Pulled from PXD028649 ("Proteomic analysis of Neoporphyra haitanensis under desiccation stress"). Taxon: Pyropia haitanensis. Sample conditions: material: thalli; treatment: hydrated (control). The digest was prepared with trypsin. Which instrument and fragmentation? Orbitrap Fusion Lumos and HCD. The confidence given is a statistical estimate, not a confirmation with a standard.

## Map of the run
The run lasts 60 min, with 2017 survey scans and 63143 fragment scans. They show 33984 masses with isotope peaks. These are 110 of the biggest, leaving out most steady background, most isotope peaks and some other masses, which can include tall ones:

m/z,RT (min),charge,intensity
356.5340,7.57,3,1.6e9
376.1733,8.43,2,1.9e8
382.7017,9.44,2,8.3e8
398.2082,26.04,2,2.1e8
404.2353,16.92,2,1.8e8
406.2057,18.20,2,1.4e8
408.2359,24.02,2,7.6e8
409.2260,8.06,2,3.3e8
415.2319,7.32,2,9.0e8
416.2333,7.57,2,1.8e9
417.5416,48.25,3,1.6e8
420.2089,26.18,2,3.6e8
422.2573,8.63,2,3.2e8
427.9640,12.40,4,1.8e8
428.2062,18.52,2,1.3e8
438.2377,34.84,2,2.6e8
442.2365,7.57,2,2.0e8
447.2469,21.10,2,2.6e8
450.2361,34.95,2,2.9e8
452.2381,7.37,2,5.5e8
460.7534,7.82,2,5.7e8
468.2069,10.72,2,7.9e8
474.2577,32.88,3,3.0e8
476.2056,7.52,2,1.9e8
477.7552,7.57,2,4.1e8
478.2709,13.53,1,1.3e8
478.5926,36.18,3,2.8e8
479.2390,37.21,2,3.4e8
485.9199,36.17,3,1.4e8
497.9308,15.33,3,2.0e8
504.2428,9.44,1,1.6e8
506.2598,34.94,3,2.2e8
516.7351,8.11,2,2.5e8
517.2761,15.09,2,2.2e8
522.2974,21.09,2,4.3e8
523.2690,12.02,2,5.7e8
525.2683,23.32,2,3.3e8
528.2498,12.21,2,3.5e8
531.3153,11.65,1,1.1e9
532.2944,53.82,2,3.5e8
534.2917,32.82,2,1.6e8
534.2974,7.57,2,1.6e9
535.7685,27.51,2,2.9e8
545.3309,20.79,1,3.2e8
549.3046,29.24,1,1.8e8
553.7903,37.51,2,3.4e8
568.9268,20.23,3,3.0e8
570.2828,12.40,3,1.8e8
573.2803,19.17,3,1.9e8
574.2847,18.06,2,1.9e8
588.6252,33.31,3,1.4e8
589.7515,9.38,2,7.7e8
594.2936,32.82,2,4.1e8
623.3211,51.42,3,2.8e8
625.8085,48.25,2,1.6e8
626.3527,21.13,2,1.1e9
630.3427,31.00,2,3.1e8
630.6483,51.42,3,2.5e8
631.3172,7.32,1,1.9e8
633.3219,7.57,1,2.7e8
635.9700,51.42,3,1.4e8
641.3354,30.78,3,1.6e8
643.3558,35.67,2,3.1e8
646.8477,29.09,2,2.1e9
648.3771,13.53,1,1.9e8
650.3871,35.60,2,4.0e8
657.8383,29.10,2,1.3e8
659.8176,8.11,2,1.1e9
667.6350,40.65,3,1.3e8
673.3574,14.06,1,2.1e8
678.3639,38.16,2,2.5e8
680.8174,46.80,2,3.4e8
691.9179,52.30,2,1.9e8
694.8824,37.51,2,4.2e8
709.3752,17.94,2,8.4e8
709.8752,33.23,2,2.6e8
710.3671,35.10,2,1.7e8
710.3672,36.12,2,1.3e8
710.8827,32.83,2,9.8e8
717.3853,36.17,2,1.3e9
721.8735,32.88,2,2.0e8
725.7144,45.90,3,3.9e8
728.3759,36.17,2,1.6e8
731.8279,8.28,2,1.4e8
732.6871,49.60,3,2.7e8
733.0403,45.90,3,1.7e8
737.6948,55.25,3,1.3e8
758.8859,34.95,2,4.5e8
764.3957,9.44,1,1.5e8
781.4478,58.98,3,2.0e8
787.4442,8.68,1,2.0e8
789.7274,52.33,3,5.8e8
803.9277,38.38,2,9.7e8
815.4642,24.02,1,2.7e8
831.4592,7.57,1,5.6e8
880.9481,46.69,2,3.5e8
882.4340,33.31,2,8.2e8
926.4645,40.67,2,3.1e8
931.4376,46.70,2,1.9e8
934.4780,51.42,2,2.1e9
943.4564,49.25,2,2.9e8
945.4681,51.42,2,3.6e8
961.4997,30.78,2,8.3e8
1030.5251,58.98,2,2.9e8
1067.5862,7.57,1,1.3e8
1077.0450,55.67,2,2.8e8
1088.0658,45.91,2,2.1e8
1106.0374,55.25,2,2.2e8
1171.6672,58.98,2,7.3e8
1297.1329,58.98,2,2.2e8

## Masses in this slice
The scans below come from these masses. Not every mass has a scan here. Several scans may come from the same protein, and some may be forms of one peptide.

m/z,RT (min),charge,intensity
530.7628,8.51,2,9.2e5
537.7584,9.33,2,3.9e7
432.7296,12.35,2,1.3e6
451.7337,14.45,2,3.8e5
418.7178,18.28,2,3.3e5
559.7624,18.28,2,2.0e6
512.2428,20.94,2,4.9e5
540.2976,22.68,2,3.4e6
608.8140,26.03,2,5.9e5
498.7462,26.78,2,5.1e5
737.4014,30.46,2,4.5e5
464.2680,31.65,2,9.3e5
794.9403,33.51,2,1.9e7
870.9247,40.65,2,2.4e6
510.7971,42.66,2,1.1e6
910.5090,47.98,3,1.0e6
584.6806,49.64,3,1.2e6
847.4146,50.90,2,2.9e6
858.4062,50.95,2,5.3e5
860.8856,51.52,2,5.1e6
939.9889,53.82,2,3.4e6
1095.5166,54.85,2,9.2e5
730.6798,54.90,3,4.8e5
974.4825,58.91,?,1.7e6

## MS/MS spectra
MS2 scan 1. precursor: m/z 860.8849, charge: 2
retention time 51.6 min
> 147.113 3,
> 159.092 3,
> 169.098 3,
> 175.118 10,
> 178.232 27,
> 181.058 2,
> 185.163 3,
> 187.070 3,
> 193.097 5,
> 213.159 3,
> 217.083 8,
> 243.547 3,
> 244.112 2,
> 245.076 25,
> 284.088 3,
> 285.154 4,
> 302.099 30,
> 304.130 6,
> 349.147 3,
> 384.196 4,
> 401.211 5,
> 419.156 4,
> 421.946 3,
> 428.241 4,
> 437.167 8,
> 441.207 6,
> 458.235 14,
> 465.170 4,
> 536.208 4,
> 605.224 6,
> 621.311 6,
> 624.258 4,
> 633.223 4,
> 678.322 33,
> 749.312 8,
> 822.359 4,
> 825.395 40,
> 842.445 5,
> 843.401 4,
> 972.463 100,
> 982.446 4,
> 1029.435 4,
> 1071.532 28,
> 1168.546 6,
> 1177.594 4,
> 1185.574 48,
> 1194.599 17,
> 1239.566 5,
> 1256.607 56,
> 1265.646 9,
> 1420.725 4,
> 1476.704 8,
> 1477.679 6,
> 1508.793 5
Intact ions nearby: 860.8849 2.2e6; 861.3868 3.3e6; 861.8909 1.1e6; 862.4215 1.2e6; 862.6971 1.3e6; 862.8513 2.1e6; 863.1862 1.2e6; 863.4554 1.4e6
Peptide candidates:
1) DEGYANVFFGYGPER, 0.99
Source protein: Uncharacterized protein (I4F81_009731, A0ACC3CAP4, Pyropia yezoensis)
Fragment ions:
> 147.113 3 unknown,
> 159.092 3 unknown,
> 169.098 3 unknown,
> 175.118 10 y1,
> 178.232 27 unknown,
> 181.058 2 unknown,
> 185.163 3 unknown,
> 187.070 3 internal-EG,
> 193.097 5 unknown,
> 213.159 3 unknown,
> 217.083 8 a2,
> 243.547 3 unknown,
> 244.112 2 unknown,
> 245.076 25 b2,
> 284.088 3 b3-H2O,
> 285.154 4 internal-ANV,
> 302.099 30 b3,
> 304.130 6 unknown,
> 349.147 3 unknown,
> 384.196 4 unknown,
> 401.211 5 y3,
> 419.156 4 unknown,
> 421.946 3 unknown,
> 428.241 4 unknown,
> 437.167 8 a4,
> 441.207 6 y4-NH3,
> 458.235 14 y4,
> 465.170 4 b4,
> 536.208 4 b5,
> 605.224 6 unknown,
> 621.311 6 y5,
> 624.258 4 unknown,
> 633.223 4 b6-NH3,
> 678.322 33 y6,
> 749.312 8 b7,
> 822.359 4 unknown,
> 825.395 40 y7,
> 842.445 5 unknown,
> 843.401 4 unknown,
> 972.463 100 y8,
> 982.446 4 unknown,
> 1029.435 4 unknown,
> 1071.532 28 y9,
> 1168.546 6 y10-NH3,
> 1177.594 4 unknown,
> 1185.574 48 y10,
> 1194.599 17 unknown,
> 1239.566 5 y11-NH3,
> 1256.607 56 y11,
> 1265.646 9 unknown,
> 1420.725 4 unknown,
> 1476.704 8 y13,
> 1477.679 6 unknown,
> 1508.793 5 unknown

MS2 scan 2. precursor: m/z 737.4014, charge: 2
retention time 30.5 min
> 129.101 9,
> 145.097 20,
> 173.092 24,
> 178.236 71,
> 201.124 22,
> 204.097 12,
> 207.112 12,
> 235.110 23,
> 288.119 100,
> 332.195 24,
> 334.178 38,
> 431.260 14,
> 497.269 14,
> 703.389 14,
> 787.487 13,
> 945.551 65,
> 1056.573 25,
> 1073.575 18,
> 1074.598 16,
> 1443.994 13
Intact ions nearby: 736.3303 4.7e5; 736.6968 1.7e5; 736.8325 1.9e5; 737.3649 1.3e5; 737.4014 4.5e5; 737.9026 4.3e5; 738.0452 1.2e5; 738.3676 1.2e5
Peptide candidates:
1) TADLQGTTAALVGQK, 0.90
Source protein: Uncharacterized protein (I4F81_000752, A0ACC3BJI2, Pyropia yezoensis)
Fragment ions:
> 129.101 9 y1-H2O,
> 145.097 20 a2,
> 173.092 24 b2,
> 178.236 71 unknown,
> 201.124 22 unknown,
> 204.097 12 unknown,
> 207.112 12 unknown,
> 235.110 23 unknown,
> 288.119 100 b3,
> 332.195 24 y3,
> 334.178 38 unknown,
> 431.260 14 y4,
> 497.269 14 unknown,
> 703.389 14 unknown,
> 787.487 13 unknown,
> 945.551 65 y10,
> 1056.573 25 y11-NH3,
> 1073.575 18 y11,
> 1074.598 16 unknown,
> 1443.994 13 unknown

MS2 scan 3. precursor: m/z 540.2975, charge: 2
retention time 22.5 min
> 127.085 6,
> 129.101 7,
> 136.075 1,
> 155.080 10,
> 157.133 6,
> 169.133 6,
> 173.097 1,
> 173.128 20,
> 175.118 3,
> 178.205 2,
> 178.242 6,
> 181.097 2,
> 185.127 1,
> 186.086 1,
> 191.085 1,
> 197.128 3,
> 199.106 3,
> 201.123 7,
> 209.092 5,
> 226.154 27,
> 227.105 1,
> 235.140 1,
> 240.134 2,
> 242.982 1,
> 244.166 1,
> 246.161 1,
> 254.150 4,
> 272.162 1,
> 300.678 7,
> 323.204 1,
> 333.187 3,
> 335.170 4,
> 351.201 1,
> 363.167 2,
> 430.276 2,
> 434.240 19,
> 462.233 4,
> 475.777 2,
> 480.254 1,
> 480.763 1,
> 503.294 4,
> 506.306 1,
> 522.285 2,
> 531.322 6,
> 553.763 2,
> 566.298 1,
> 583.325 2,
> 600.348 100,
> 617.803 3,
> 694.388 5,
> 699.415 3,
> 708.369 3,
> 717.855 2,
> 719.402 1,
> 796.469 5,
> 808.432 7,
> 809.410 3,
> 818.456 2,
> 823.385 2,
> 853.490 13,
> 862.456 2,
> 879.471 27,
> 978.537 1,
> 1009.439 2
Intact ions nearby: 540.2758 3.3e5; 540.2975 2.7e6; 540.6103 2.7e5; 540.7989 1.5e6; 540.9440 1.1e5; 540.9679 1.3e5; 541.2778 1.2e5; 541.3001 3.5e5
Peptide candidates:
1) EPGPVPGIGTR, 0.99
Source protein: Uncharacterized protein (I4F81_009731, A0ACC3CAP4, Pyropia yezoensis)
Fragment ions:
> 127.085 6 internal-PG-CO,
> 129.101 7 unknown,
> 136.075 1 unknown,
> 155.080 10 internal-PG,
> 157.133 6 unknown,
> 169.133 6 internal-PV-CO,
> 173.097 1 unknown,
> 173.128 20 unknown,
> 175.118 3 y1,
> 178.205 2 unknown,
> 178.242 6 unknown,
> 181.097 2 unknown,
> 185.127 1 unknown,
> 186.086 1 unknown,
> 191.085 1 unknown,
> 197.128 3 internal-PV,
> 199.106 3 a2,
> 201.123 7 unknown,
> 209.092 5 b2-H2O,
> 226.154 27 unknown,
> 227.105 1 b2,
> 235.140 1 unknown,
> 240.134 2 unknown,
> 242.982 1 unknown,
> 244.166 1 unknown,
> 246.161 1 unknown,
> 254.150 4 internal-GPV,
> 272.162 1 internal-IGT,
> 300.678 7 y6++,
> 323.204 1 unknown,
> 333.187 3 y3,
> 335.170 4 unknown,
> 351.201 1 internal-PGPV,
> 363.167 2 b4-H2O,
> 430.276 2 unknown,
> 434.240 19 unknown,
> 462.233 4 b5-H2O,
> 475.777 2 y10++,
> 480.254 1 unknown,
> 480.763 1 unknown,
> 503.294 4 y5,
> 506.306 1 unknown,
> 522.285 2 unknown,
> 531.322 6 unknown,
> 553.763 2 unknown,
> 566.298 1 unknown,
> 583.325 2 y6-NH3,
> 600.348 100 y6,
> 617.803 3 unknown,
> 694.388 5 unknown,
> 699.415 3 y7,
> 708.369 3 unknown,
> 717.855 2 unknown,
> 719.402 1 unknown,
> 796.469 5 y8,
> 808.432 7 unknown,
> 809.410 3 unknown,
> 818.456 2 unknown,
> 823.385 2 unknown,
> 853.490 13 y9,
> 862.456 2 unknown,
> 879.471 27 unknown,
> 978.537 1 unknown,
> 1009.439 2 unknown

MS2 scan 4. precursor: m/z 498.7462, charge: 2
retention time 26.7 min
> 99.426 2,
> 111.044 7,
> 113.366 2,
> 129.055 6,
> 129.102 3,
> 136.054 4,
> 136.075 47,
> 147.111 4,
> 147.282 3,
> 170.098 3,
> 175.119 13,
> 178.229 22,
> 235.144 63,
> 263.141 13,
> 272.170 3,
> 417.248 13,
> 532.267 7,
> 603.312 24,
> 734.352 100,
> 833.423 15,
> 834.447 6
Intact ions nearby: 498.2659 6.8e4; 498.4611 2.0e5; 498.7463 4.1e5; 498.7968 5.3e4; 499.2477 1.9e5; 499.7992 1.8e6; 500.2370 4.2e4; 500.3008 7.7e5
Peptide candidates:
1) YVMADLER, 0.99
Source protein: Uncharacterized protein (I4F81_008859, A0ACC3C881, Pyropia yezoensis)
Fragment ions:
> 99.426 2 unknown,
> 111.044 7 unknown,
> 113.366 2 unknown,
> 129.055 6 unknown,
> 129.102 3 unknown,
> 136.054 4 unknown,
> 136.075 47 Imm-Y,
> 147.111 4 unknown,
> 147.282 3 unknown,
> 170.098 3 unknown,
> 175.119 13 y1,
> 178.229 22 unknown,
> 235.144 63 a2,
> 263.141 13 b2,
> 272.170 3 unknown,
> 417.248 13 y3,
> 532.267 7 y4,
> 603.312 24 y5,
> 734.352 100 y6,
> 833.423 15 y7,
> 834.447 6 unknown

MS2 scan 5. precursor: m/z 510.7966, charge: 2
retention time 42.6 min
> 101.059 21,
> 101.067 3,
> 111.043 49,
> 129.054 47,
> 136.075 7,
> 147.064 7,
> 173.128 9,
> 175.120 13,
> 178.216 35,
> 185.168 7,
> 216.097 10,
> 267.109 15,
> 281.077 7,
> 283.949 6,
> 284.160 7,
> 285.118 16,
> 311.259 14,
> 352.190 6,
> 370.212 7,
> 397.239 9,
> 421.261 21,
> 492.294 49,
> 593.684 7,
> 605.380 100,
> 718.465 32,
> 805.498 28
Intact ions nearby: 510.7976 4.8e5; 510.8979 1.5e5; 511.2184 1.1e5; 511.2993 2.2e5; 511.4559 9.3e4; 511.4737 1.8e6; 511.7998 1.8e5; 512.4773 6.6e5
Peptide candidates:
1) GGTSIIAFVR, 0.99
Source protein: Uncharacterized protein (I4F81_009731, A0ACC3CAP4, Pyropia yezoensis)
Fragment ions:
> 101.059 21 unknown,
> 101.067 3 unknown,
> 111.043 49 unknown,
> 129.054 47 unknown,
> 136.075 7 unknown,
> 147.064 7 unknown,
> 173.128 9 unknown,
> 175.120 13 y1,
> 178.216 35 unknown,
> 185.168 7 unknown,
> 216.097 10 b3,
> 267.109 15 unknown,
> 281.077 7 unknown,
> 283.949 6 unknown,
> 284.160 7 unknown,
> 285.118 16 b4-H2O,
> 311.259 14 unknown,
> 352.190 6 unknown,
> 370.212 7 unknown,
> 397.239 9 unknown,
> 421.261 21 y3,
> 492.294 49 y4,
> 593.684 7 unknown,
> 605.380 100 y5,
> 718.465 32 y6,
> 805.498 28 y7

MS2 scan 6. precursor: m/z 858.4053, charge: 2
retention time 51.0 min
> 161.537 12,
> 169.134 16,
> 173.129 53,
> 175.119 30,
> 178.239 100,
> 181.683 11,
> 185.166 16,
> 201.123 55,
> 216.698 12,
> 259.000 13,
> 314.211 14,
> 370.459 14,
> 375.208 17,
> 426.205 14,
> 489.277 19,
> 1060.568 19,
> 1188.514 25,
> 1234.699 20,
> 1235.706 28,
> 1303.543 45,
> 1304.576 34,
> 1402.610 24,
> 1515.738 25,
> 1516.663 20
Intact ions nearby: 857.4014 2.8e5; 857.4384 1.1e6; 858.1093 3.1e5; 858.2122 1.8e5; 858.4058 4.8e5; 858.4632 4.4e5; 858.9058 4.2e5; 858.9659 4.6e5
Peptide candidates:
1) TVLVDEGDLDKEFDV with a sodium ion in place of a proton (+21.982 Da); the site is not settled, 0.40
2) none of these, 0.60
Source protein: Uncharacterized protein (I4F81_009731, A0ACC3CAP4, Pyropia yezoensis), if the peptide is right
Fragment ions:
> 161.537 12 unknown,
> 169.134 16 unknown,
> 173.129 53 a2,
> 175.119 30 unknown,
> 178.239 100 unknown,
> 181.683 11 unknown,
> 185.166 16 unknown,
> 201.123 55 b2,
> 216.698 12 unknown,
> 259.000 13 unknown,
> 314.211 14 b3,
> 370.459 14 unknown,
> 375.208 17 unknown,
> 426.205 14 unknown,
> 489.277 19 unknown,
> 1060.568 19 unknown,
> 1188.514 25 y10,
> 1234.699 20 unknown,
> 1235.706 28 unknown,
> 1303.543 45 y11,
> 1304.576 34 unknown,
> 1402.610 24 y12,
> 1515.738 25 unknown,
> 1516.663 20 unknown

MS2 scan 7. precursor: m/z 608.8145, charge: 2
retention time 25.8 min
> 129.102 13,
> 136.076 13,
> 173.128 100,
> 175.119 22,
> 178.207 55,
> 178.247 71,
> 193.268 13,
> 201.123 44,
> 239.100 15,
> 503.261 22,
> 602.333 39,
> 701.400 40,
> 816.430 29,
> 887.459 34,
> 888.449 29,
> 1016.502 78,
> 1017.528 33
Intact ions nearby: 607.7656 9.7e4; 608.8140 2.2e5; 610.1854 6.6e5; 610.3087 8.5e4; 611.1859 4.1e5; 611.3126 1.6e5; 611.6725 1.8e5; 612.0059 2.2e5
Peptide candidates:
1) SLEADVVQAER, 0.99
Source protein: Uncharacterized protein (I4F81_000752, A0ACC3BJI2, Pyropia yezoensis)
Fragment ions:
> 129.102 13 unknown,
> 136.076 13 unknown,
> 173.128 100 a2,
> 175.119 22 y1,
> 178.207 55 unknown,
> 178.247 71 unknown,
> 193.268 13 unknown,
> 201.123 44 b2,
> 239.100 15 unknown,
> 503.261 22 y4,
> 602.333 39 y5,
> 701.400 40 y6,
> 816.430 29 y7,
> 887.459 34 y8,
> 888.449 29 unknown,
> 1016.502 78 y9,
> 1017.528 33 unknown

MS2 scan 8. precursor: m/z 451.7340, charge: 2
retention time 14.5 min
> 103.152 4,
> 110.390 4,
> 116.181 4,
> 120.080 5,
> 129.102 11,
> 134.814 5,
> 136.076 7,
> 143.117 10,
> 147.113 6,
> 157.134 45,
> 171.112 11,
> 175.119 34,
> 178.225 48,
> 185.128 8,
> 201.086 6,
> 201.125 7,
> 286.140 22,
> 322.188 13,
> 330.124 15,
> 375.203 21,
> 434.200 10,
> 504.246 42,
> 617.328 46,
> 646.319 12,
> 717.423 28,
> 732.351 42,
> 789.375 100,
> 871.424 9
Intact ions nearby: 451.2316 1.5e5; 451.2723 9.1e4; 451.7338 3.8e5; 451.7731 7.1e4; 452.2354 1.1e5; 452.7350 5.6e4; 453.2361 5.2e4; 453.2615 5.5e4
Peptide candidates:
1) LGDLEAER, 0.99
Source protein: Uncharacterized protein (I4F81_000752, A0ACC3BJI2, Pyropia yezoensis)
Fragment ions:
> 103.152 4 unknown,
> 110.390 4 unknown,
> 116.181 4 unknown,
> 120.080 5 unknown,
> 129.102 11 unknown,
> 134.814 5 unknown,
> 136.076 7 unknown,
> 143.117 10 a2,
> 147.113 6 unknown,
> 157.134 45 unknown,
> 171.112 11 b2,
> 175.119 34 y1,
> 178.225 48 unknown,
> 185.128 8 unknown,
> 201.086 6 internal-EA,
> 201.125 7 unknown,
> 286.140 22 b3,
> 322.188 13 unknown,
> 330.124 15 unknown,
> 375.203 21 y3,
> 434.200 10 unknown,
> 504.246 42 y4,
> 617.328 46 y5,
> 646.319 12 unknown,
> 717.423 28 unknown,
> 732.351 42 y6,
> 789.375 100 y7,
> 871.424 9 unknown

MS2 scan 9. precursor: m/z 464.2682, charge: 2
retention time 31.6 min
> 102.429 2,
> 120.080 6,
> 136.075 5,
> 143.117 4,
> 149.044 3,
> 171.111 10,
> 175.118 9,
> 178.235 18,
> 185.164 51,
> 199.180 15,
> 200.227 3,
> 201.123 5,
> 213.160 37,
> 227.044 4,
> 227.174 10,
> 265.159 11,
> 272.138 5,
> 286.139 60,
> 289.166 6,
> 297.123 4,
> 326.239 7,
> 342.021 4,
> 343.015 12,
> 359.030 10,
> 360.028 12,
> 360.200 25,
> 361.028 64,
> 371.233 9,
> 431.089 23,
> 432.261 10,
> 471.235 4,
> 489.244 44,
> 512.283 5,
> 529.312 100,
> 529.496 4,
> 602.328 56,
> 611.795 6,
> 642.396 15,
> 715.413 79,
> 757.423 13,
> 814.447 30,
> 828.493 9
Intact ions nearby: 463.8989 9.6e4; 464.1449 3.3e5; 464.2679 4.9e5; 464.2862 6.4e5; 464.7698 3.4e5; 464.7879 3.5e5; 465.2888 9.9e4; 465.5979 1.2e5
Peptide candidates:
1) LGDLPGLSR, 0.99
Source protein: Small ribosomal subunit protein uS4c (rps4, Q1XDR8, Pyropia yezoensis)
Fragment ions:
> 102.429 2 unknown,
> 120.080 6 unknown,
> 136.075 5 unknown,
> 143.117 4 a2,
> 149.044 3 unknown,
> 171.111 10 b2,
> 175.118 9 y1,
> 178.235 18 unknown,
> 185.164 51 unknown,
> 199.180 15 unknown,
> 200.227 3 unknown,
> 201.123 5 unknown,
> 213.160 37 unknown,
> 227.044 4 unknown,
> 227.174 10 unknown,
> 265.159 11 y5++,
> 272.138 5 unknown,
> 286.139 60 b3,
> 289.166 6 unknown,
> 297.123 4 unknown,
> 326.239 7 unknown,
> 342.021 4 unknown,
> 343.015 12 unknown,
> 359.030 10 unknown,
> 360.028 12 unknown,
> 360.200 25 unknown,
> 361.028 64 unknown,
> 371.233 9 unknown,
> 431.089 23 unknown,
> 432.261 10 y4,
> 471.235 4 unknown,
> 489.244 44 unknown,
> 512.283 5 y5-NH3,
> 529.312 100 y5,
> 529.496 4 unknown,
> 602.328 56 unknown,
> 611.795 6 unknown,
> 642.396 15 y6,
> 715.413 79 unknown,
> 757.423 13 y7,
> 814.447 30 y8,
> 828.493 9 unknown

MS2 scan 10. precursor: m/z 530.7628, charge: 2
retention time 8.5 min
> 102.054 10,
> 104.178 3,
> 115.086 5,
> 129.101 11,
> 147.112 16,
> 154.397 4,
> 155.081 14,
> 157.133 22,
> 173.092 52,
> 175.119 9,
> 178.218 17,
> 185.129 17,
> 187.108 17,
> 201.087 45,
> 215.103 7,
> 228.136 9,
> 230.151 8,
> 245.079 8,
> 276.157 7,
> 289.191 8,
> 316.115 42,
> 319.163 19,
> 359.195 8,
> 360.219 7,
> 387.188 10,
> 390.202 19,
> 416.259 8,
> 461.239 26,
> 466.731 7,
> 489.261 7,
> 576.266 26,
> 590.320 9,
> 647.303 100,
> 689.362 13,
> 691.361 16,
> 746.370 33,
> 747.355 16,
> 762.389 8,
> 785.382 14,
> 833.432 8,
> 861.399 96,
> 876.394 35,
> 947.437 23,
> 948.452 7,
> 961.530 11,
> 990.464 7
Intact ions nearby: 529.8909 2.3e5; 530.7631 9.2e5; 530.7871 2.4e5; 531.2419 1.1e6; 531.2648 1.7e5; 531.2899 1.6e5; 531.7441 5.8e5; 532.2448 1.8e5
Peptide candidates:
1) LAEEEEAAAK, 0.99
Source protein: Uncharacterized protein (I4F81_010720, A0ACC3CDR9, Pyropia yezoensis)
Fragment ions:
> 102.054 10 Imm-E,
> 104.178 3 unknown,
> 115.086 5 unknown,
> 129.101 11 y1-H2O,
> 147.112 16 y1,
> 154.397 4 unknown,
> 155.081 14 unknown,
> 157.133 22 a2,
> 173.092 52 unknown,
> 175.119 9 unknown,
> 178.218 17 unknown,
> 185.129 17 b2,
> 187.108 17 unknown,
> 201.087 45 unknown,
> 215.103 7 unknown,
> 228.136 9 unknown,
> 230.151 8 unknown,
> 245.079 8 unknown,
> 276.157 7 unknown,
> 289.191 8 y3,
> 316.115 42 unknown,
> 319.163 19 unknown,
> 359.195 8 unknown,
> 360.219 7 y4,
> 387.188 10 unknown,
> 390.202 19 unknown,
> 416.259 8 unknown,
> 461.239 26 unknown,
> 466.731 7 unknown,
> 489.261 7 y5,
> 576.266 26 unknown,
> 590.320 9 unknown,
> 647.303 100 unknown,
> 689.362 13 unknown,
> 691.361 16 unknown,
> 746.370 33 unknown,
> 747.355 16 y7,
> 762.389 8 unknown,
> 785.382 14 unknown,
> 833.432 8 unknown,
> 861.399 96 unknown,
> 876.394 35 y8,
> 947.437 23 y9,
> 948.452 7 unknown,
> 961.530 11 unknown,
> 990.464 7 unknown

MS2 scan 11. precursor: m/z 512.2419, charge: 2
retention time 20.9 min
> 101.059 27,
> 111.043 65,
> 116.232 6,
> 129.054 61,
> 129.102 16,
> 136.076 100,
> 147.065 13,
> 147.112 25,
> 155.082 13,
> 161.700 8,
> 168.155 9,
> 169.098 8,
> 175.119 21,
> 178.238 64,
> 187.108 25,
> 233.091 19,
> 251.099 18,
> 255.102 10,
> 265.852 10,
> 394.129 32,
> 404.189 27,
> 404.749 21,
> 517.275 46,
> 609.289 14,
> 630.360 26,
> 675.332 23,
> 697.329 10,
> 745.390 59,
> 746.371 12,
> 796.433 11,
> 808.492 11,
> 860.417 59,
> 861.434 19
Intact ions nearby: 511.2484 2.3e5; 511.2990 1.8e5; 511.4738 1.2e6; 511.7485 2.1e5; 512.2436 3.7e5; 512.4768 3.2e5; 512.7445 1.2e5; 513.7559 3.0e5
Peptide candidates:
1) YDDLINDR, 0.99
Source protein: Uncharacterized protein (I4F81_010720, A0ACC3CDR9, Pyropia yezoensis)
Fragment ions:
> 101.059 27 unknown,
> 111.043 65 unknown,
> 116.232 6 unknown,
> 129.054 61 unknown,
> 129.102 16 unknown,
> 136.076 100 Imm-Y,
> 147.065 13 unknown,
> 147.112 25 unknown,
> 155.082 13 unknown,
> 161.700 8 unknown,
> 168.155 9 unknown,
> 169.098 8 unknown,
> 175.119 21 y1,
> 178.238 64 unknown,
> 187.108 25 unknown,
> 233.091 19 unknown,
> 251.099 18 a2,
> 255.102 10 unknown,
> 265.852 10 unknown,
> 394.129 32 b3,
> 404.189 27 y3,
> 404.749 21 unknown,
> 517.275 46 y4,
> 609.289 14 unknown,
> 630.360 26 y5,
> 675.332 23 unknown,
> 697.329 10 unknown,
> 745.390 59 y6,
> 746.371 12 unknown,
> 796.433 11 unknown,
> 808.492 11 unknown,
> 860.417 59 y7,
> 861.434 19 unknown

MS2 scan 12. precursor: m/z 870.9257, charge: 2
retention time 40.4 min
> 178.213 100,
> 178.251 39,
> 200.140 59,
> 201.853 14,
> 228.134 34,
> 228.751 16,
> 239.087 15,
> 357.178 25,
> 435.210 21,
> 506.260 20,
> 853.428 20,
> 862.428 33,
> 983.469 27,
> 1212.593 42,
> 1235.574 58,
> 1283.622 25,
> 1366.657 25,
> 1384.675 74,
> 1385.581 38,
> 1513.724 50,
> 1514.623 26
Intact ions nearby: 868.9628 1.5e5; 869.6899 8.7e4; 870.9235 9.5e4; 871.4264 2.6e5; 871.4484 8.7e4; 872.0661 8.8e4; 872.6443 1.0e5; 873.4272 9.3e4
Peptide candidates:
1) NLETATQLLNDASSNK with a sodium ion in place of a proton (+21.982 Da); the site is not settled, 0.40
2) none of these, 0.60
Source protein: ATP synthase epsilon chain, chloroplastic (atpE, M9PQX5, Pyropia haitanensis), if the peptide is right
Fragment ions:
> 178.213 100 unknown,
> 178.251 39 unknown,
> 200.140 59 a2,
> 201.853 14 unknown,
> 228.134 34 b2,
> 228.751 16 unknown,
> 239.087 15 unknown,
> 357.178 25 b3,
> 435.210 21 unknown,
> 506.260 20 y5,
> 853.428 20 b8-H2O,
> 862.428 33 unknown,
> 983.469 27 y9,
> 1212.593 42 y11,
> 1235.574 58 b11,
> 1283.622 25 y12,
> 1366.657 25 y13-H2O,
> 1384.675 74 y13,
> 1385.581 38 unknown,
> 1513.724 50 y14,
> 1514.623 26 unknown

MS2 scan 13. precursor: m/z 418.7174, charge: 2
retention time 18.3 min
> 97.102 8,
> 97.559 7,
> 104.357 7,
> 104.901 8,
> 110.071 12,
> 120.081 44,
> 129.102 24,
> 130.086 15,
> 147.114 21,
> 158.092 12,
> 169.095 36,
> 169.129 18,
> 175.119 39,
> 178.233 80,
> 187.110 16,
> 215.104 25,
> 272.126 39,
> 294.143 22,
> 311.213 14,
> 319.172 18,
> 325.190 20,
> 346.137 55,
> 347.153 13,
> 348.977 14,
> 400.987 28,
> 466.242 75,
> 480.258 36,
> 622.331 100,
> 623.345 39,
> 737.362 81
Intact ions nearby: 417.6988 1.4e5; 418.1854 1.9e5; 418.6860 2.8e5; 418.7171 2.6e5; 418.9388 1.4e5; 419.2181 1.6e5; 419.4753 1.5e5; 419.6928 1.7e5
Peptide candidates:
1) VDGVFGSR, 0.95
Source protein: Uncharacterized protein (I4F81_005766, A0ACC3BZ28, Pyropia yezoensis)
Fragment ions:
> 97.102 8 unknown,
> 97.559 7 unknown,
> 104.357 7 unknown,
> 104.901 8 unknown,
> 110.071 12 unknown,
> 120.081 44 Imm-F,
> 129.102 24 unknown,
> 130.086 15 unknown,
> 147.114 21 unknown,
> 158.092 12 y1-NH3,
> 169.095 36 unknown,
> 169.129 18 unknown,
> 175.119 39 y1,
> 178.233 80 unknown,
> 187.110 16 a2,
> 215.104 25 b2,
> 272.126 39 b3,
> 294.143 22 unknown,
> 311.213 14 unknown,
> 319.172 18 y3,
> 325.190 20 unknown,
> 346.137 55 unknown,
> 347.153 13 unknown,
> 348.977 14 unknown,
> 400.987 28 unknown,
> 466.242 75 y4,
> 480.258 36 unknown,
> 622.331 100 y6,
> 623.345 39 unknown,
> 737.362 81 y7

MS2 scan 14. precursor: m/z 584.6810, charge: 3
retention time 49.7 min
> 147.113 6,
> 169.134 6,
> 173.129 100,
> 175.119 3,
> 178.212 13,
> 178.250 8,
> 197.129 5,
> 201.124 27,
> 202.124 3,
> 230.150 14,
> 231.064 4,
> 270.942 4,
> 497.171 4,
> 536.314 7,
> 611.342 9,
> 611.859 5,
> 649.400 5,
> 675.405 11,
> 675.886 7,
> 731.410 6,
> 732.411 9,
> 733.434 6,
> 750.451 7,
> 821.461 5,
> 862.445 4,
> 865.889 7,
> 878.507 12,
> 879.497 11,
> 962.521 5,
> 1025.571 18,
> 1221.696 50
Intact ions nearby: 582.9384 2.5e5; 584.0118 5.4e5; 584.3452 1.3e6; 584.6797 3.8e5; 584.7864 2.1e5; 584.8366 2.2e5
Peptide candidates:
1) TVVTKPVFGATLEFIK with an M+2 precursor, 0.99
Source protein: Uncharacterized protein (I4F81_012107, A0ACC3CIT5, Pyropia yezoensis)
Fragment ions:
> 147.113 6 y1,
> 169.134 6 internal-PV-CO,
> 173.129 100 a2,
> 175.119 3 unknown,
> 178.212 13 unknown,
> 178.250 8 unknown,
> 197.129 5 internal-PV,
> 201.124 27 b2,
> 202.124 3 unknown,
> 230.150 14 internal-TK,
> 231.064 4 unknown,
> 270.942 4 unknown,
> 497.171 4 unknown,
> 536.314 7 y4,
> 611.342 9 y11++,
> 611.859 5 unknown,
> 649.400 5 y5,
> 675.405 11 y12++,
> 675.886 7 unknown,
> 731.410 6 unknown,
> 732.411 9 unknown,
> 733.434 6 unknown,
> 750.451 7 y6,
> 821.461 5 y7,
> 862.445 4 unknown,
> 865.889 7 unknown,
> 878.507 12 y8,
> 879.497 11 unknown,
> 962.521 5 unknown,
> 1025.571 18 y9,
> 1221.696 50 y11

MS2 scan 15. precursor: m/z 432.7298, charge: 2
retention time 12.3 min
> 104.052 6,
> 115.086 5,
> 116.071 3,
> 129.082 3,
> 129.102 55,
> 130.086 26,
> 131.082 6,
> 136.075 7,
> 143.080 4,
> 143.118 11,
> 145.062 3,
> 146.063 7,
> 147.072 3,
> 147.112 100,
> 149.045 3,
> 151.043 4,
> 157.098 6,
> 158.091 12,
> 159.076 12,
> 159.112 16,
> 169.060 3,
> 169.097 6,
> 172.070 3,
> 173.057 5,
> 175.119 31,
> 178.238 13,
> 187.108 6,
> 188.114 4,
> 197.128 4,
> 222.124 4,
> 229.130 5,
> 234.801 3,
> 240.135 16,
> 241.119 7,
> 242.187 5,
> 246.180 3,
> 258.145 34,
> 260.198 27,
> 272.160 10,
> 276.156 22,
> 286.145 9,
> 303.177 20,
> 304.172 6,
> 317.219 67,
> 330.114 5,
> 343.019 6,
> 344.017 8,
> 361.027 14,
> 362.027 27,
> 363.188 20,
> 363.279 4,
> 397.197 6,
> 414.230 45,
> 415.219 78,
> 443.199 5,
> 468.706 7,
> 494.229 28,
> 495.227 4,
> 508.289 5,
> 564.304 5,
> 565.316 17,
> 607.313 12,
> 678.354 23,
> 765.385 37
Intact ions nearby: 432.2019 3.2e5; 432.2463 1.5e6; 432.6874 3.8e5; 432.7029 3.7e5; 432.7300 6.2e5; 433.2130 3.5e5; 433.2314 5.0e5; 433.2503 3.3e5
Peptide candidates:
1) VSAIMSEK, 0.99
Source protein: Uncharacterized protein (I4F81_000665, A0ACC3BKN2, Pyropia yezoensis)
Fragment ions:
> 104.052 6 Imm-M,
> 115.086 5 unknown,
> 116.071 3 unknown,
> 129.082 3 unknown,
> 129.102 55 y1-H2O,
> 130.086 26 y1-NH3,
> 131.082 6 unknown,
> 136.075 7 unknown,
> 143.080 4 unknown,
> 143.118 11 unknown,
> 145.062 3 unknown,
> 146.063 7 unknown,
> 147.072 3 unknown,
> 147.112 100 y1,
> 149.045 3 unknown,
> 151.043 4 unknown,
> 157.098 6 unknown,
> 158.091 12 unknown,
> 159.076 12 unknown,
> 159.112 16 a2,
> 169.060 3 unknown,
> 169.097 6 b2-H2O,
> 172.070 3 unknown,
> 173.057 5 unknown,
> 175.119 31 unknown,
> 178.238 13 unknown,
> 187.108 6 b2,
> 188.114 4 unknown,
> 197.128 4 unknown,
> 222.124 4 unknown,
> 229.130 5 unknown,
> 234.801 3 unknown,
> 240.135 16 b3-H2O,
> 241.119 7 unknown,
> 242.187 5 unknown,
> 246.180 3 unknown,
> 258.145 34 b3,
> 260.198 27 unknown,
> 272.160 10 internal-SAI,
> 276.156 22 y2,
> 286.145 9 unknown,
> 303.177 20 unknown,
> 304.172 6 unknown,
> 317.219 67 unknown,
> 330.114 5 unknown,
> 343.019 6 unknown,
> 344.017 8 unknown,
> 361.027 14 unknown,
> 362.027 27 unknown,
> 363.188 20 y3,
> 363.279 4 unknown,
> 397.197 6 unknown,
> 414.230 45 unknown,
> 415.219 78 unknown,
> 443.199 5 unknown,
> 468.706 7 unknown,
> 494.229 28 y4,
> 495.227 4 unknown,
> 508.289 5 unknown,
> 564.304 5 unknown,
> 565.316 17 unknown,
> 607.313 12 y5,
> 678.354 23 y6,
> 765.385 37 y7

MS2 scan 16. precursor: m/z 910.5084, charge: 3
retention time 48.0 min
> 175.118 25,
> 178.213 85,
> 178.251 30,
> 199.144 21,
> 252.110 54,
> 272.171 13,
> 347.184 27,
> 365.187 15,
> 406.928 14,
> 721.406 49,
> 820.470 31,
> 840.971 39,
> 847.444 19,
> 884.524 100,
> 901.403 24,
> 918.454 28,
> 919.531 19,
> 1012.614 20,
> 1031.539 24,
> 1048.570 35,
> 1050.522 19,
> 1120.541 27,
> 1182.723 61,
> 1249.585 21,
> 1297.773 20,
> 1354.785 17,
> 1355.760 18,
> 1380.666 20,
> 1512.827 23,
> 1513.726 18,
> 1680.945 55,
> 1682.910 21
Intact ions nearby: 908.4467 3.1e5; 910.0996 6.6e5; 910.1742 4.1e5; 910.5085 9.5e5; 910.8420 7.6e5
Peptide candidates:
1) HNIGSLVVVEPAASGN[Deamidated]GLKPVGILTER with an M+1 precursor, 0.90
Source protein: Uncharacterized protein (I4F81_000665, A0ACC3BKN2, Pyropia yezoensis)
Fragment ions:
> 175.118 25 y1,
> 178.213 85 unknown,
> 178.251 30 unknown,
> 199.144 21 internal-VV,
> 252.110 54 b2,
> 272.171 13 unknown,
> 347.184 27 b3-H2O,
> 365.187 15 b3,
> 406.928 14 unknown,
> 721.406 49 b7,
> 820.470 31 b8,
> 840.971 39 y17++,
> 847.444 19 unknown,
> 884.524 100 y8,
> 901.403 24 unknown,
> 918.454 28 unknown,
> 919.531 19 b9,
> 1012.614 20 y9,
> 1031.539 24 b10-NH3,
> 1048.570 35 b10,
> 1050.522 19 unknown,
> 1120.541 27 unknown,
> 1182.723 61 y11,
> 1249.585 21 unknown,
> 1297.773 20 y12,
> 1354.785 17 y13,
> 1355.760 18 unknown,
> 1380.666 20 unknown,
> 1512.827 23 y15,
> 1513.726 18 unknown,
> 1680.945 55 y17,
> 1682.910 21 unknown

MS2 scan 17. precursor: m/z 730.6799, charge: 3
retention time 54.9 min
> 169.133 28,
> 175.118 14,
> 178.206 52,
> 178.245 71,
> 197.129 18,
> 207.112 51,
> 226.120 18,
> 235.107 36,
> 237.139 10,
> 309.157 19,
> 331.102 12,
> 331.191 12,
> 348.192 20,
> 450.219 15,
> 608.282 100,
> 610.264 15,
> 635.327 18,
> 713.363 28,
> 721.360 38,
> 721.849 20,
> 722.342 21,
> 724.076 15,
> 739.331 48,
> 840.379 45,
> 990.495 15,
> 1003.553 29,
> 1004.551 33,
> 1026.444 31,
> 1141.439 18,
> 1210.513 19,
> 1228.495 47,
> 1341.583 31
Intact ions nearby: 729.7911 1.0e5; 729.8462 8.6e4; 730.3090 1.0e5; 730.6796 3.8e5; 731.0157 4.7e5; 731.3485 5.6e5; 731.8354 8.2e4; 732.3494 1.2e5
Peptide candidates:
1) SFLFGTPVISDGETMGTSGMR, 0.99
Source protein: Uncharacterized protein (I4F81_008859, A0ACC3C881, Pyropia yezoensis)
Fragment ions:
> 169.133 28 internal-PV-CO,
> 175.118 14 y1,
> 178.206 52 unknown,
> 178.245 71 unknown,
> 197.129 18 internal-PV,
> 207.112 51 a2,
> 226.120 18 unknown,
> 235.107 36 b2,
> 237.139 10 unknown,
> 309.157 19 unknown,
> 331.102 12 unknown,
> 331.191 12 unknown,
> 348.192 20 b3,
> 450.219 15 y4,
> 608.282 100 y6,
> 610.264 15 unknown,
> 635.327 18 b6-H2O,
> 713.363 28 unknown,
> 721.360 38 unknown,
> 721.849 20 unknown,
> 722.342 21 unknown,
> 724.076 15 unknown,
> 739.331 48 y7,
> 840.379 45 y8,
> 990.495 15 unknown,
> 1003.553 29 unknown,
> 1004.551 33 unknown,
> 1026.444 31 y10,
> 1141.439 18 y11,
> 1210.513 19 unknown,
> 1228.495 47 y12,
> 1341.583 31 y13

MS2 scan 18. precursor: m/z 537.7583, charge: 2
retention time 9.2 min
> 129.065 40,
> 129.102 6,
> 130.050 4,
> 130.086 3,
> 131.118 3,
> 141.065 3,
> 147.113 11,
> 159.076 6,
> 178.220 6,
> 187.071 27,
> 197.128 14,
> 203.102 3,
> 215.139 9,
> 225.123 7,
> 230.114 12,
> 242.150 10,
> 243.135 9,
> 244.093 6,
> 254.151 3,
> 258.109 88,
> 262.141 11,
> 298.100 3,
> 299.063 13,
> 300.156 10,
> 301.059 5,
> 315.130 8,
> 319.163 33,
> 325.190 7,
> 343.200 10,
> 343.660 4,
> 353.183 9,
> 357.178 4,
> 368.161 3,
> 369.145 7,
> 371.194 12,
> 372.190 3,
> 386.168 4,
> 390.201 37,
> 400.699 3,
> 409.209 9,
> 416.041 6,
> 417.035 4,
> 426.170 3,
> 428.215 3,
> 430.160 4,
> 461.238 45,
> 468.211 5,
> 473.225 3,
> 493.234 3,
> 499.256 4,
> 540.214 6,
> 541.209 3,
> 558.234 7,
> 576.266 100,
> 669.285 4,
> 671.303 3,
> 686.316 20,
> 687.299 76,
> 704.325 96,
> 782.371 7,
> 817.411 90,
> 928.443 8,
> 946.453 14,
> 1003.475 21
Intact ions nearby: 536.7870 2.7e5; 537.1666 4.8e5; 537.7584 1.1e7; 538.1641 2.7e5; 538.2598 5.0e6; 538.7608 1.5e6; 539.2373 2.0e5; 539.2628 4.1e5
Peptide candidates:
1) ADAAVADAAAAAS, 0.98
Source protein: Uncharacterized protein (I4F81_007753, A0ACC3C4G5, Pyropia yezoensis)
Fragment ions:
> 129.065 40 unknown,
> 129.102 6 unknown,
> 130.050 4 unknown,
> 130.086 3 unknown,
> 131.118 3 unknown,
> 141.065 3 unknown,
> 147.113 11 unknown,
> 159.076 6 a2,
> 178.220 6 unknown,
> 187.071 27 b2,
> 197.128 14 unknown,
> 203.102 3 unknown,
> 215.139 9 unknown,
> 225.123 7 unknown,
> 230.114 12 a3,
> 242.150 10 internal-AAV,
> 243.135 9 unknown,
> 244.093 6 unknown,
> 254.151 3 unknown,
> 258.109 88 b3,
> 262.141 11 unknown,
> 298.100 3 unknown,
> 299.063 13 unknown,
> 300.156 10 unknown,
> 301.059 5 unknown,
> 315.130 8 unknown,
> 319.163 33 y4,
> 325.190 7 unknown,
> 343.200 10 unknown,
> 343.660 4 unknown,
> 353.183 9 unknown,
> 357.178 4 internal-DAAV,
> 368.161 3 unknown,
> 369.145 7 unknown,
> 371.194 12 unknown,
> 372.190 3 y5-H2O,
> 386.168 4 unknown,
> 390.201 37 y5,
> 400.699 3 unknown,
> 409.209 9 unknown,
> 416.041 6 unknown,
> 417.035 4 unknown,
> 426.170 3 unknown,
> 428.215 3 b5,
> 430.160 4 unknown,
> 461.238 45 y6,
> 468.211 5 unknown,
> 473.225 3 unknown,
> 493.234 3 unknown,
> 499.256 4 b6,
> 540.214 6 unknown,
> 541.209 3 unknown,
> 558.234 7 unknown,
> 576.266 100 y7,
> 669.285 4 unknown,
> 671.303 3 unknown,
> 686.316 20 unknown,
> 687.299 76 unknown,
> 704.325 96 unknown,
> 782.371 7 unknown,
> 817.411 90 y10,
> 928.443 8 unknown,
> 946.453 14 unknown,
> 1003.475 21 y12

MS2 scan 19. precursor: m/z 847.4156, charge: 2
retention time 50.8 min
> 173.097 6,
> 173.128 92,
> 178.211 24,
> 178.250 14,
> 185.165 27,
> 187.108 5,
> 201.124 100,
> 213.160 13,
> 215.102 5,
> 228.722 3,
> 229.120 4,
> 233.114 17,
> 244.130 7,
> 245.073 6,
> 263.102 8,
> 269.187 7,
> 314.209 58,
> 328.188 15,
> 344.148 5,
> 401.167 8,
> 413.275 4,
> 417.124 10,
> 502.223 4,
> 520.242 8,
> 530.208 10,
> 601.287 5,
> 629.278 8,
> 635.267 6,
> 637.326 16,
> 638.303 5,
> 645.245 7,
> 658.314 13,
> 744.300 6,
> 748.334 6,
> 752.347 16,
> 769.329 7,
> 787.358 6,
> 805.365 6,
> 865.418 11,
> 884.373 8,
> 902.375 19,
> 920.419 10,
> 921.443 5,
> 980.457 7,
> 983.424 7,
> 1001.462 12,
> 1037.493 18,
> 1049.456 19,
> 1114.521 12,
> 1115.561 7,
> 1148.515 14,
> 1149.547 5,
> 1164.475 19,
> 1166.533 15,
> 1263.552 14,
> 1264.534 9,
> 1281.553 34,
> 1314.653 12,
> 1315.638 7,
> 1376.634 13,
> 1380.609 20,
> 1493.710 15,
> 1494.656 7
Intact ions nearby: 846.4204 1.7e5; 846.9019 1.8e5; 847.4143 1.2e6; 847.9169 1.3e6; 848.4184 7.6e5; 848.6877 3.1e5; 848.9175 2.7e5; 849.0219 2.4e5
Peptide candidates:
1) TVLVDEGDLDKEFDV, 0.99
Source protein: Uncharacterized protein (I4F81_009731, A0ACC3CAP4, Pyropia yezoensis)
Fragment ions:
> 173.097 6 unknown,
> 173.128 92 a2,
> 178.211 24 unknown,
> 178.250 14 unknown,
> 185.165 27 internal-VL-CO,
> 187.108 5 unknown,
> 201.124 100 b2,
> 213.160 13 internal-VL,
> 215.102 5 y2-H2O,
> 228.722 3 unknown,
> 229.120 4 internal-DL,
> 233.114 17 y2,
> 244.130 7 internal-DK,
> 245.073 6 unknown,
> 263.102 8 internal-FD,
> 269.187 7 unknown,
> 314.209 58 b3,
> 328.188 15 internal-LVD,
> 344.148 5 internal-VDE,
> 401.167 8 internal-VDEG,
> 413.275 4 b4,
> 417.124 10 internal-DEGD,
> 502.223 4 unknown,
> 520.242 8 internal-DKEF,
> 530.208 10 unknown,
> 601.287 5 unknown,
> 629.278 8 unknown,
> 635.267 6 unknown,
> 637.326 16 y5,
> 638.303 5 unknown,
> 645.245 7 unknown,
> 658.314 13 unknown,
> 744.300 6 unknown,
> 748.334 6 unknown,
> 752.347 16 y6,
> 769.329 7 unknown,
> 787.358 6 unknown,
> 805.365 6 unknown,
> 865.418 11 y7,
> 884.373 8 unknown,
> 902.375 19 unknown,
> 920.419 10 unknown,
> 921.443 5 unknown,
> 980.457 7 y8,
> 983.424 7 unknown,
> 1001.462 12 unknown,
> 1037.493 18 y9,
> 1049.456 19 unknown,
> 1114.521 12 unknown,
> 1115.561 7 unknown,
> 1148.515 14 y10-H2O,
> 1149.547 5 unknown,
> 1164.475 19 unknown,
> 1166.533 15 y10,
> 1263.552 14 y11-H2O,
> 1264.534 9 y11-NH3,
> 1281.553 34 y11,
> 1314.653 12 b12,
> 1315.638 7 unknown,
> 1376.634 13 unknown,
> 1380.609 20 y12,
> 1493.710 15 y13,
> 1494.656 7 unknown

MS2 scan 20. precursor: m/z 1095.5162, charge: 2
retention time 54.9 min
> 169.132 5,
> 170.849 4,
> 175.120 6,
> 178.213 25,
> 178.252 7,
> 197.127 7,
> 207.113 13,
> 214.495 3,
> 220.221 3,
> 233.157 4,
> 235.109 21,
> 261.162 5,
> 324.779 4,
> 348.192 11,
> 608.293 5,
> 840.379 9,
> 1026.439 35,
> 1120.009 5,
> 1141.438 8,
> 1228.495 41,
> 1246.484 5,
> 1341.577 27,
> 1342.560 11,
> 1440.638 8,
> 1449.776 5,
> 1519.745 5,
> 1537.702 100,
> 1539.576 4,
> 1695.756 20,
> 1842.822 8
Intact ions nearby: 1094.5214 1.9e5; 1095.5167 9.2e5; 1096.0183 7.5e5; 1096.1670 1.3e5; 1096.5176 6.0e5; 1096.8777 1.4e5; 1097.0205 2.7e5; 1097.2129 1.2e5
The same neutral mass as scan 17, in a different charge state and at about the same time. Recurring here: scan 17's b2, b3, y1, y6, y8, y10, y12 and y13.
Peptide candidates:
1) SFLFGTPVISDGETMGTSGMR, 0.99
Source protein: Uncharacterized protein (I4F81_008859, A0ACC3C881, Pyropia yezoensis)
Fragment ions:
> 169.132 5 internal-PV-CO,
> 170.849 4 unknown,
> 175.120 6 y1,
> 178.213 25 unknown,
> 178.252 7 unknown,
> 197.127 7 internal-PV,
> 207.113 13 a2,
> 214.495 3 unknown,
> 220.221 3 unknown,
> 233.157 4 unknown,
> 235.109 21 b2,
> 261.162 5 internal-FL,
> 324.779 4 unknown,
> 348.192 11 b3,
> 608.293 5 y6,
> 840.379 9 y8,
> 1026.439 35 y10,
> 1120.009 5 unknown,
> 1141.438 8 unknown,
> 1228.495 41 y12,
> 1246.484 5 unknown,
> 1341.577 27 y13,
> 1342.560 11 unknown,
> 1440.638 8 y14,
> 1449.776 5 unknown,
> 1519.745 5 unknown,
> 1537.702 100 y15,
> 1539.576 4 unknown,
> 1695.756 20 y17,
> 1842.822 8 y18

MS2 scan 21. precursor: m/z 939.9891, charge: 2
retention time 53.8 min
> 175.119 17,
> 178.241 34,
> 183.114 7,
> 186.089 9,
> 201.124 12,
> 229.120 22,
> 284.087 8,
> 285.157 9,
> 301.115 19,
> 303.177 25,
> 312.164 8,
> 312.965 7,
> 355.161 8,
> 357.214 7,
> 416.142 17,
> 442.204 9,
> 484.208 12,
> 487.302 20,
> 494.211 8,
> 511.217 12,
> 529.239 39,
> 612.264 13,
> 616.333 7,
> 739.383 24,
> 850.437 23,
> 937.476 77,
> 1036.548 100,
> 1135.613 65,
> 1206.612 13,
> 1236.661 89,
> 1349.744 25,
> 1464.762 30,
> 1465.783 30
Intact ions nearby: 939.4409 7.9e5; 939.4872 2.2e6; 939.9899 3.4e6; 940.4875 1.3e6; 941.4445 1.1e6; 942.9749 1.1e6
Peptide candidates:
1) LDGEDLTVVSSFEAIGAR, 0.90
Source protein: Uncharacterized protein (I4F81_008859, A0ACC3C881, Pyropia yezoensis)
Fragment ions:
> 175.119 17 y1,
> 178.241 34 unknown,
> 183.114 7 unknown,
> 186.089 9 unknown,
> 201.124 12 a2,
> 229.120 22 b2,
> 284.087 8 unknown,
> 285.157 9 unknown,
> 301.115 19 unknown,
> 303.177 25 y3,
> 312.164 8 unknown,
> 312.965 7 unknown,
> 355.161 8 unknown,
> 357.214 7 unknown,
> 416.142 17 unknown,
> 442.204 9 unknown,
> 484.208 12 unknown,
> 487.302 20 y5,
> 494.211 8 unknown,
> 511.217 12 unknown,
> 529.239 39 unknown,
> 612.264 13 unknown,
> 616.333 7 y6,
> 739.383 24 unknown,
> 850.437 23 y8,
> 937.476 77 y9,
> 1036.548 100 y10,
> 1135.613 65 y11,
> 1206.612 13 unknown,
> 1236.661 89 y12,
> 1349.744 25 y13,
> 1464.762 30 y14,
> 1465.783 30 unknown

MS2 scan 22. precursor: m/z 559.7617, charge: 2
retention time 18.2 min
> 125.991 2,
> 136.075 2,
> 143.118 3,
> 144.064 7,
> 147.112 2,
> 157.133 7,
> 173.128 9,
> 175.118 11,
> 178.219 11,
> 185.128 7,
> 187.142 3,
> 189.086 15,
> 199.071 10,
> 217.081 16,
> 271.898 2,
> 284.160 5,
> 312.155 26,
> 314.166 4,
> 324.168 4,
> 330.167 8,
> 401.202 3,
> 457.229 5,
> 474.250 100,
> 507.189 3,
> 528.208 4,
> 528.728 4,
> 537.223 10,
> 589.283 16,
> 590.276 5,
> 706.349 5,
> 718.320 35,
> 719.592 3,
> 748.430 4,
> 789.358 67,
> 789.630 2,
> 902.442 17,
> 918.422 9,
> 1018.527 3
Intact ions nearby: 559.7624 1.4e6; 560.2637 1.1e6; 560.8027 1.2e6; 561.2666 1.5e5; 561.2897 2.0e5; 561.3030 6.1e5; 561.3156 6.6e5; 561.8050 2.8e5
Peptide candidates:
1) DTLAEDPAMR, 0.99
Source protein: Uncharacterized protein (I4F81_005209, A0ACC3BYS5, Pyropia yezoensis)
Fragment ions:
> 125.991 2 unknown,
> 136.075 2 unknown,
> 143.118 3 unknown,
> 144.064 7 unknown,
> 147.112 2 unknown,
> 157.133 7 internal-LA-CO,
> 173.128 9 unknown,
> 175.118 11 y1,
> 178.219 11 unknown,
> 185.128 7 internal-LA,
> 187.142 3 unknown,
> 189.086 15 a2,
> 199.071 10 b2-H2O,
> 217.081 16 b2,
> 271.898 2 unknown,
> 284.160 5 unknown,
> 312.155 26 b3-H2O,
> 314.166 4 unknown,
> 324.168 4 unknown,
> 330.167 8 b3,
> 401.202 3 b4,
> 457.229 5 unknown,
> 474.250 100 y4,
> 507.189 3 unknown,
> 528.208 4 unknown,
> 528.728 4 unknown,
> 537.223 10 unknown,
> 589.283 16 y5,
> 590.276 5 unknown,
> 706.349 5 unknown,
> 718.320 35 y6,
> 719.592 3 unknown,
> 748.430 4 unknown,
> 789.358 67 y7,
> 789.630 2 unknown,
> 902.442 17 y8,
> 918.422 9 unknown,
> 1018.527 3 unknown

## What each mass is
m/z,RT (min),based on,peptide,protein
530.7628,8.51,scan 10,LAEEEEAAAK,Uncharacterized protein (A0ACC3CDR9)
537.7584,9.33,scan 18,ADAAVADAAAAAS,Uncharacterized protein (A0ACC3C4G5)
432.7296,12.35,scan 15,VSAIMSEK,Uncharacterized protein (A0ACC3BKN2)
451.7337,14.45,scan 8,LGDLEAER,Uncharacterized protein (A0ACC3BJI2)
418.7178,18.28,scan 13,VDGVFGSR,Uncharacterized protein (A0ACC3BZ28)
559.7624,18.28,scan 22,DTLAEDPAMR,Uncharacterized protein (A0ACC3BYS5)
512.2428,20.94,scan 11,YDDLINDR,Uncharacterized protein (A0ACC3CDR9)
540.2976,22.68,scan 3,EPGPVPGIGTR,Uncharacterized protein (A0ACC3CAP4)
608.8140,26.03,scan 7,SLEADVVQAER,Uncharacterized protein (A0ACC3BJI2)
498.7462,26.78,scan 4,YVMADLER,Uncharacterized protein (A0ACC3C881)
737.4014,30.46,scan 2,TADLQGTTAALVGQK,Uncharacterized protein (A0ACC3BJI2)
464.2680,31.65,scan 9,LGDLPGLSR,rps4
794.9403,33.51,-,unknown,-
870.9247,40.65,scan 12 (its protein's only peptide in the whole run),"NLETATQLLNDASSNK, carrying a sodium ion in place of a proton (+21.982 Da) at an undetermined site (only a guess)","atpE, if the peptide is right (rests on one peptide)"
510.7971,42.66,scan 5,GGTSIIAFVR,Uncharacterized protein (A0ACC3CAP4)
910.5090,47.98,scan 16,HNIGSLVVVEPAASGN[Deamidated]GLKPVGILTER with an M+1 precursor,Uncharacterized protein (A0ACC3BKN2)
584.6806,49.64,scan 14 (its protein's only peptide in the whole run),TVVTKPVFGATLEFIK with an M+2 precursor,Uncharacterized protein (A0ACC3CIT5) (rests on one peptide)
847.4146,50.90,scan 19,TVLVDEGDLDKEFDV,Uncharacterized protein (A0ACC3CAP4)
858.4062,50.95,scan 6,"TVLVDEGDLDKEFDV and a sodium ion in place of a proton (+21.982 Da), position not fixed by the fragments (only a guess)","Uncharacterized protein (A0ACC3CAP4), if the peptide is right"
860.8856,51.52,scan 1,DEGYANVFFGYGPER,Uncharacterized protein (A0ACC3CAP4)
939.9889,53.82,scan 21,LDGEDLTVVSSFEAIGAR,Uncharacterized protein (A0ACC3C881)
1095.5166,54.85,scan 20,SFLFGTPVISDGETMGTSGMR,Uncharacterized protein (A0ACC3C881)
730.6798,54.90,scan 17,SFLFGTPVISDGETMGTSGMR,Uncharacterized protein (A0ACC3C881)
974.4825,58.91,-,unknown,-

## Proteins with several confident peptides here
- Scans 1, 3, 5 and 19: 4 peptides of Uncharacterized protein (I4F81_009731, A0ACC3CAP4, Pyropia yezoensis). These scans cover residues 1078-1092, 1151-1160, 1274-1284 and 1296-1310 of its 1310 residues. Scan 6 may belong here too.
- Scans 2, 7 and 8: 3 peptides of Uncharacterized protein (I4F81_000752, A0ACC3BJI2, Pyropia yezoensis). These scans cover residues 266-280, 369-376 and 385-395 of its 415 residues.
- Scans 4, 17, 20 and 21: 3 peptides of Uncharacterized protein (I4F81_008859, A0ACC3C881, Pyropia yezoensis). These scans cover residues 142-162, 224-241 and 389-396 of its 633 residues.
- Scans 10 and 11: 2 peptides of Uncharacterized protein (I4F81_010720, A0ACC3CDR9, Pyropia yezoensis). These scans cover residues 194-201 and 287-296 of its 323 residues.
- Scans 15 and 16: 2 peptides of Uncharacterized protein (I4F81_000665, A0ACC3BKN2, Pyropia yezoensis). These scans cover residues 131-157 and 175-182 of its 248 residues.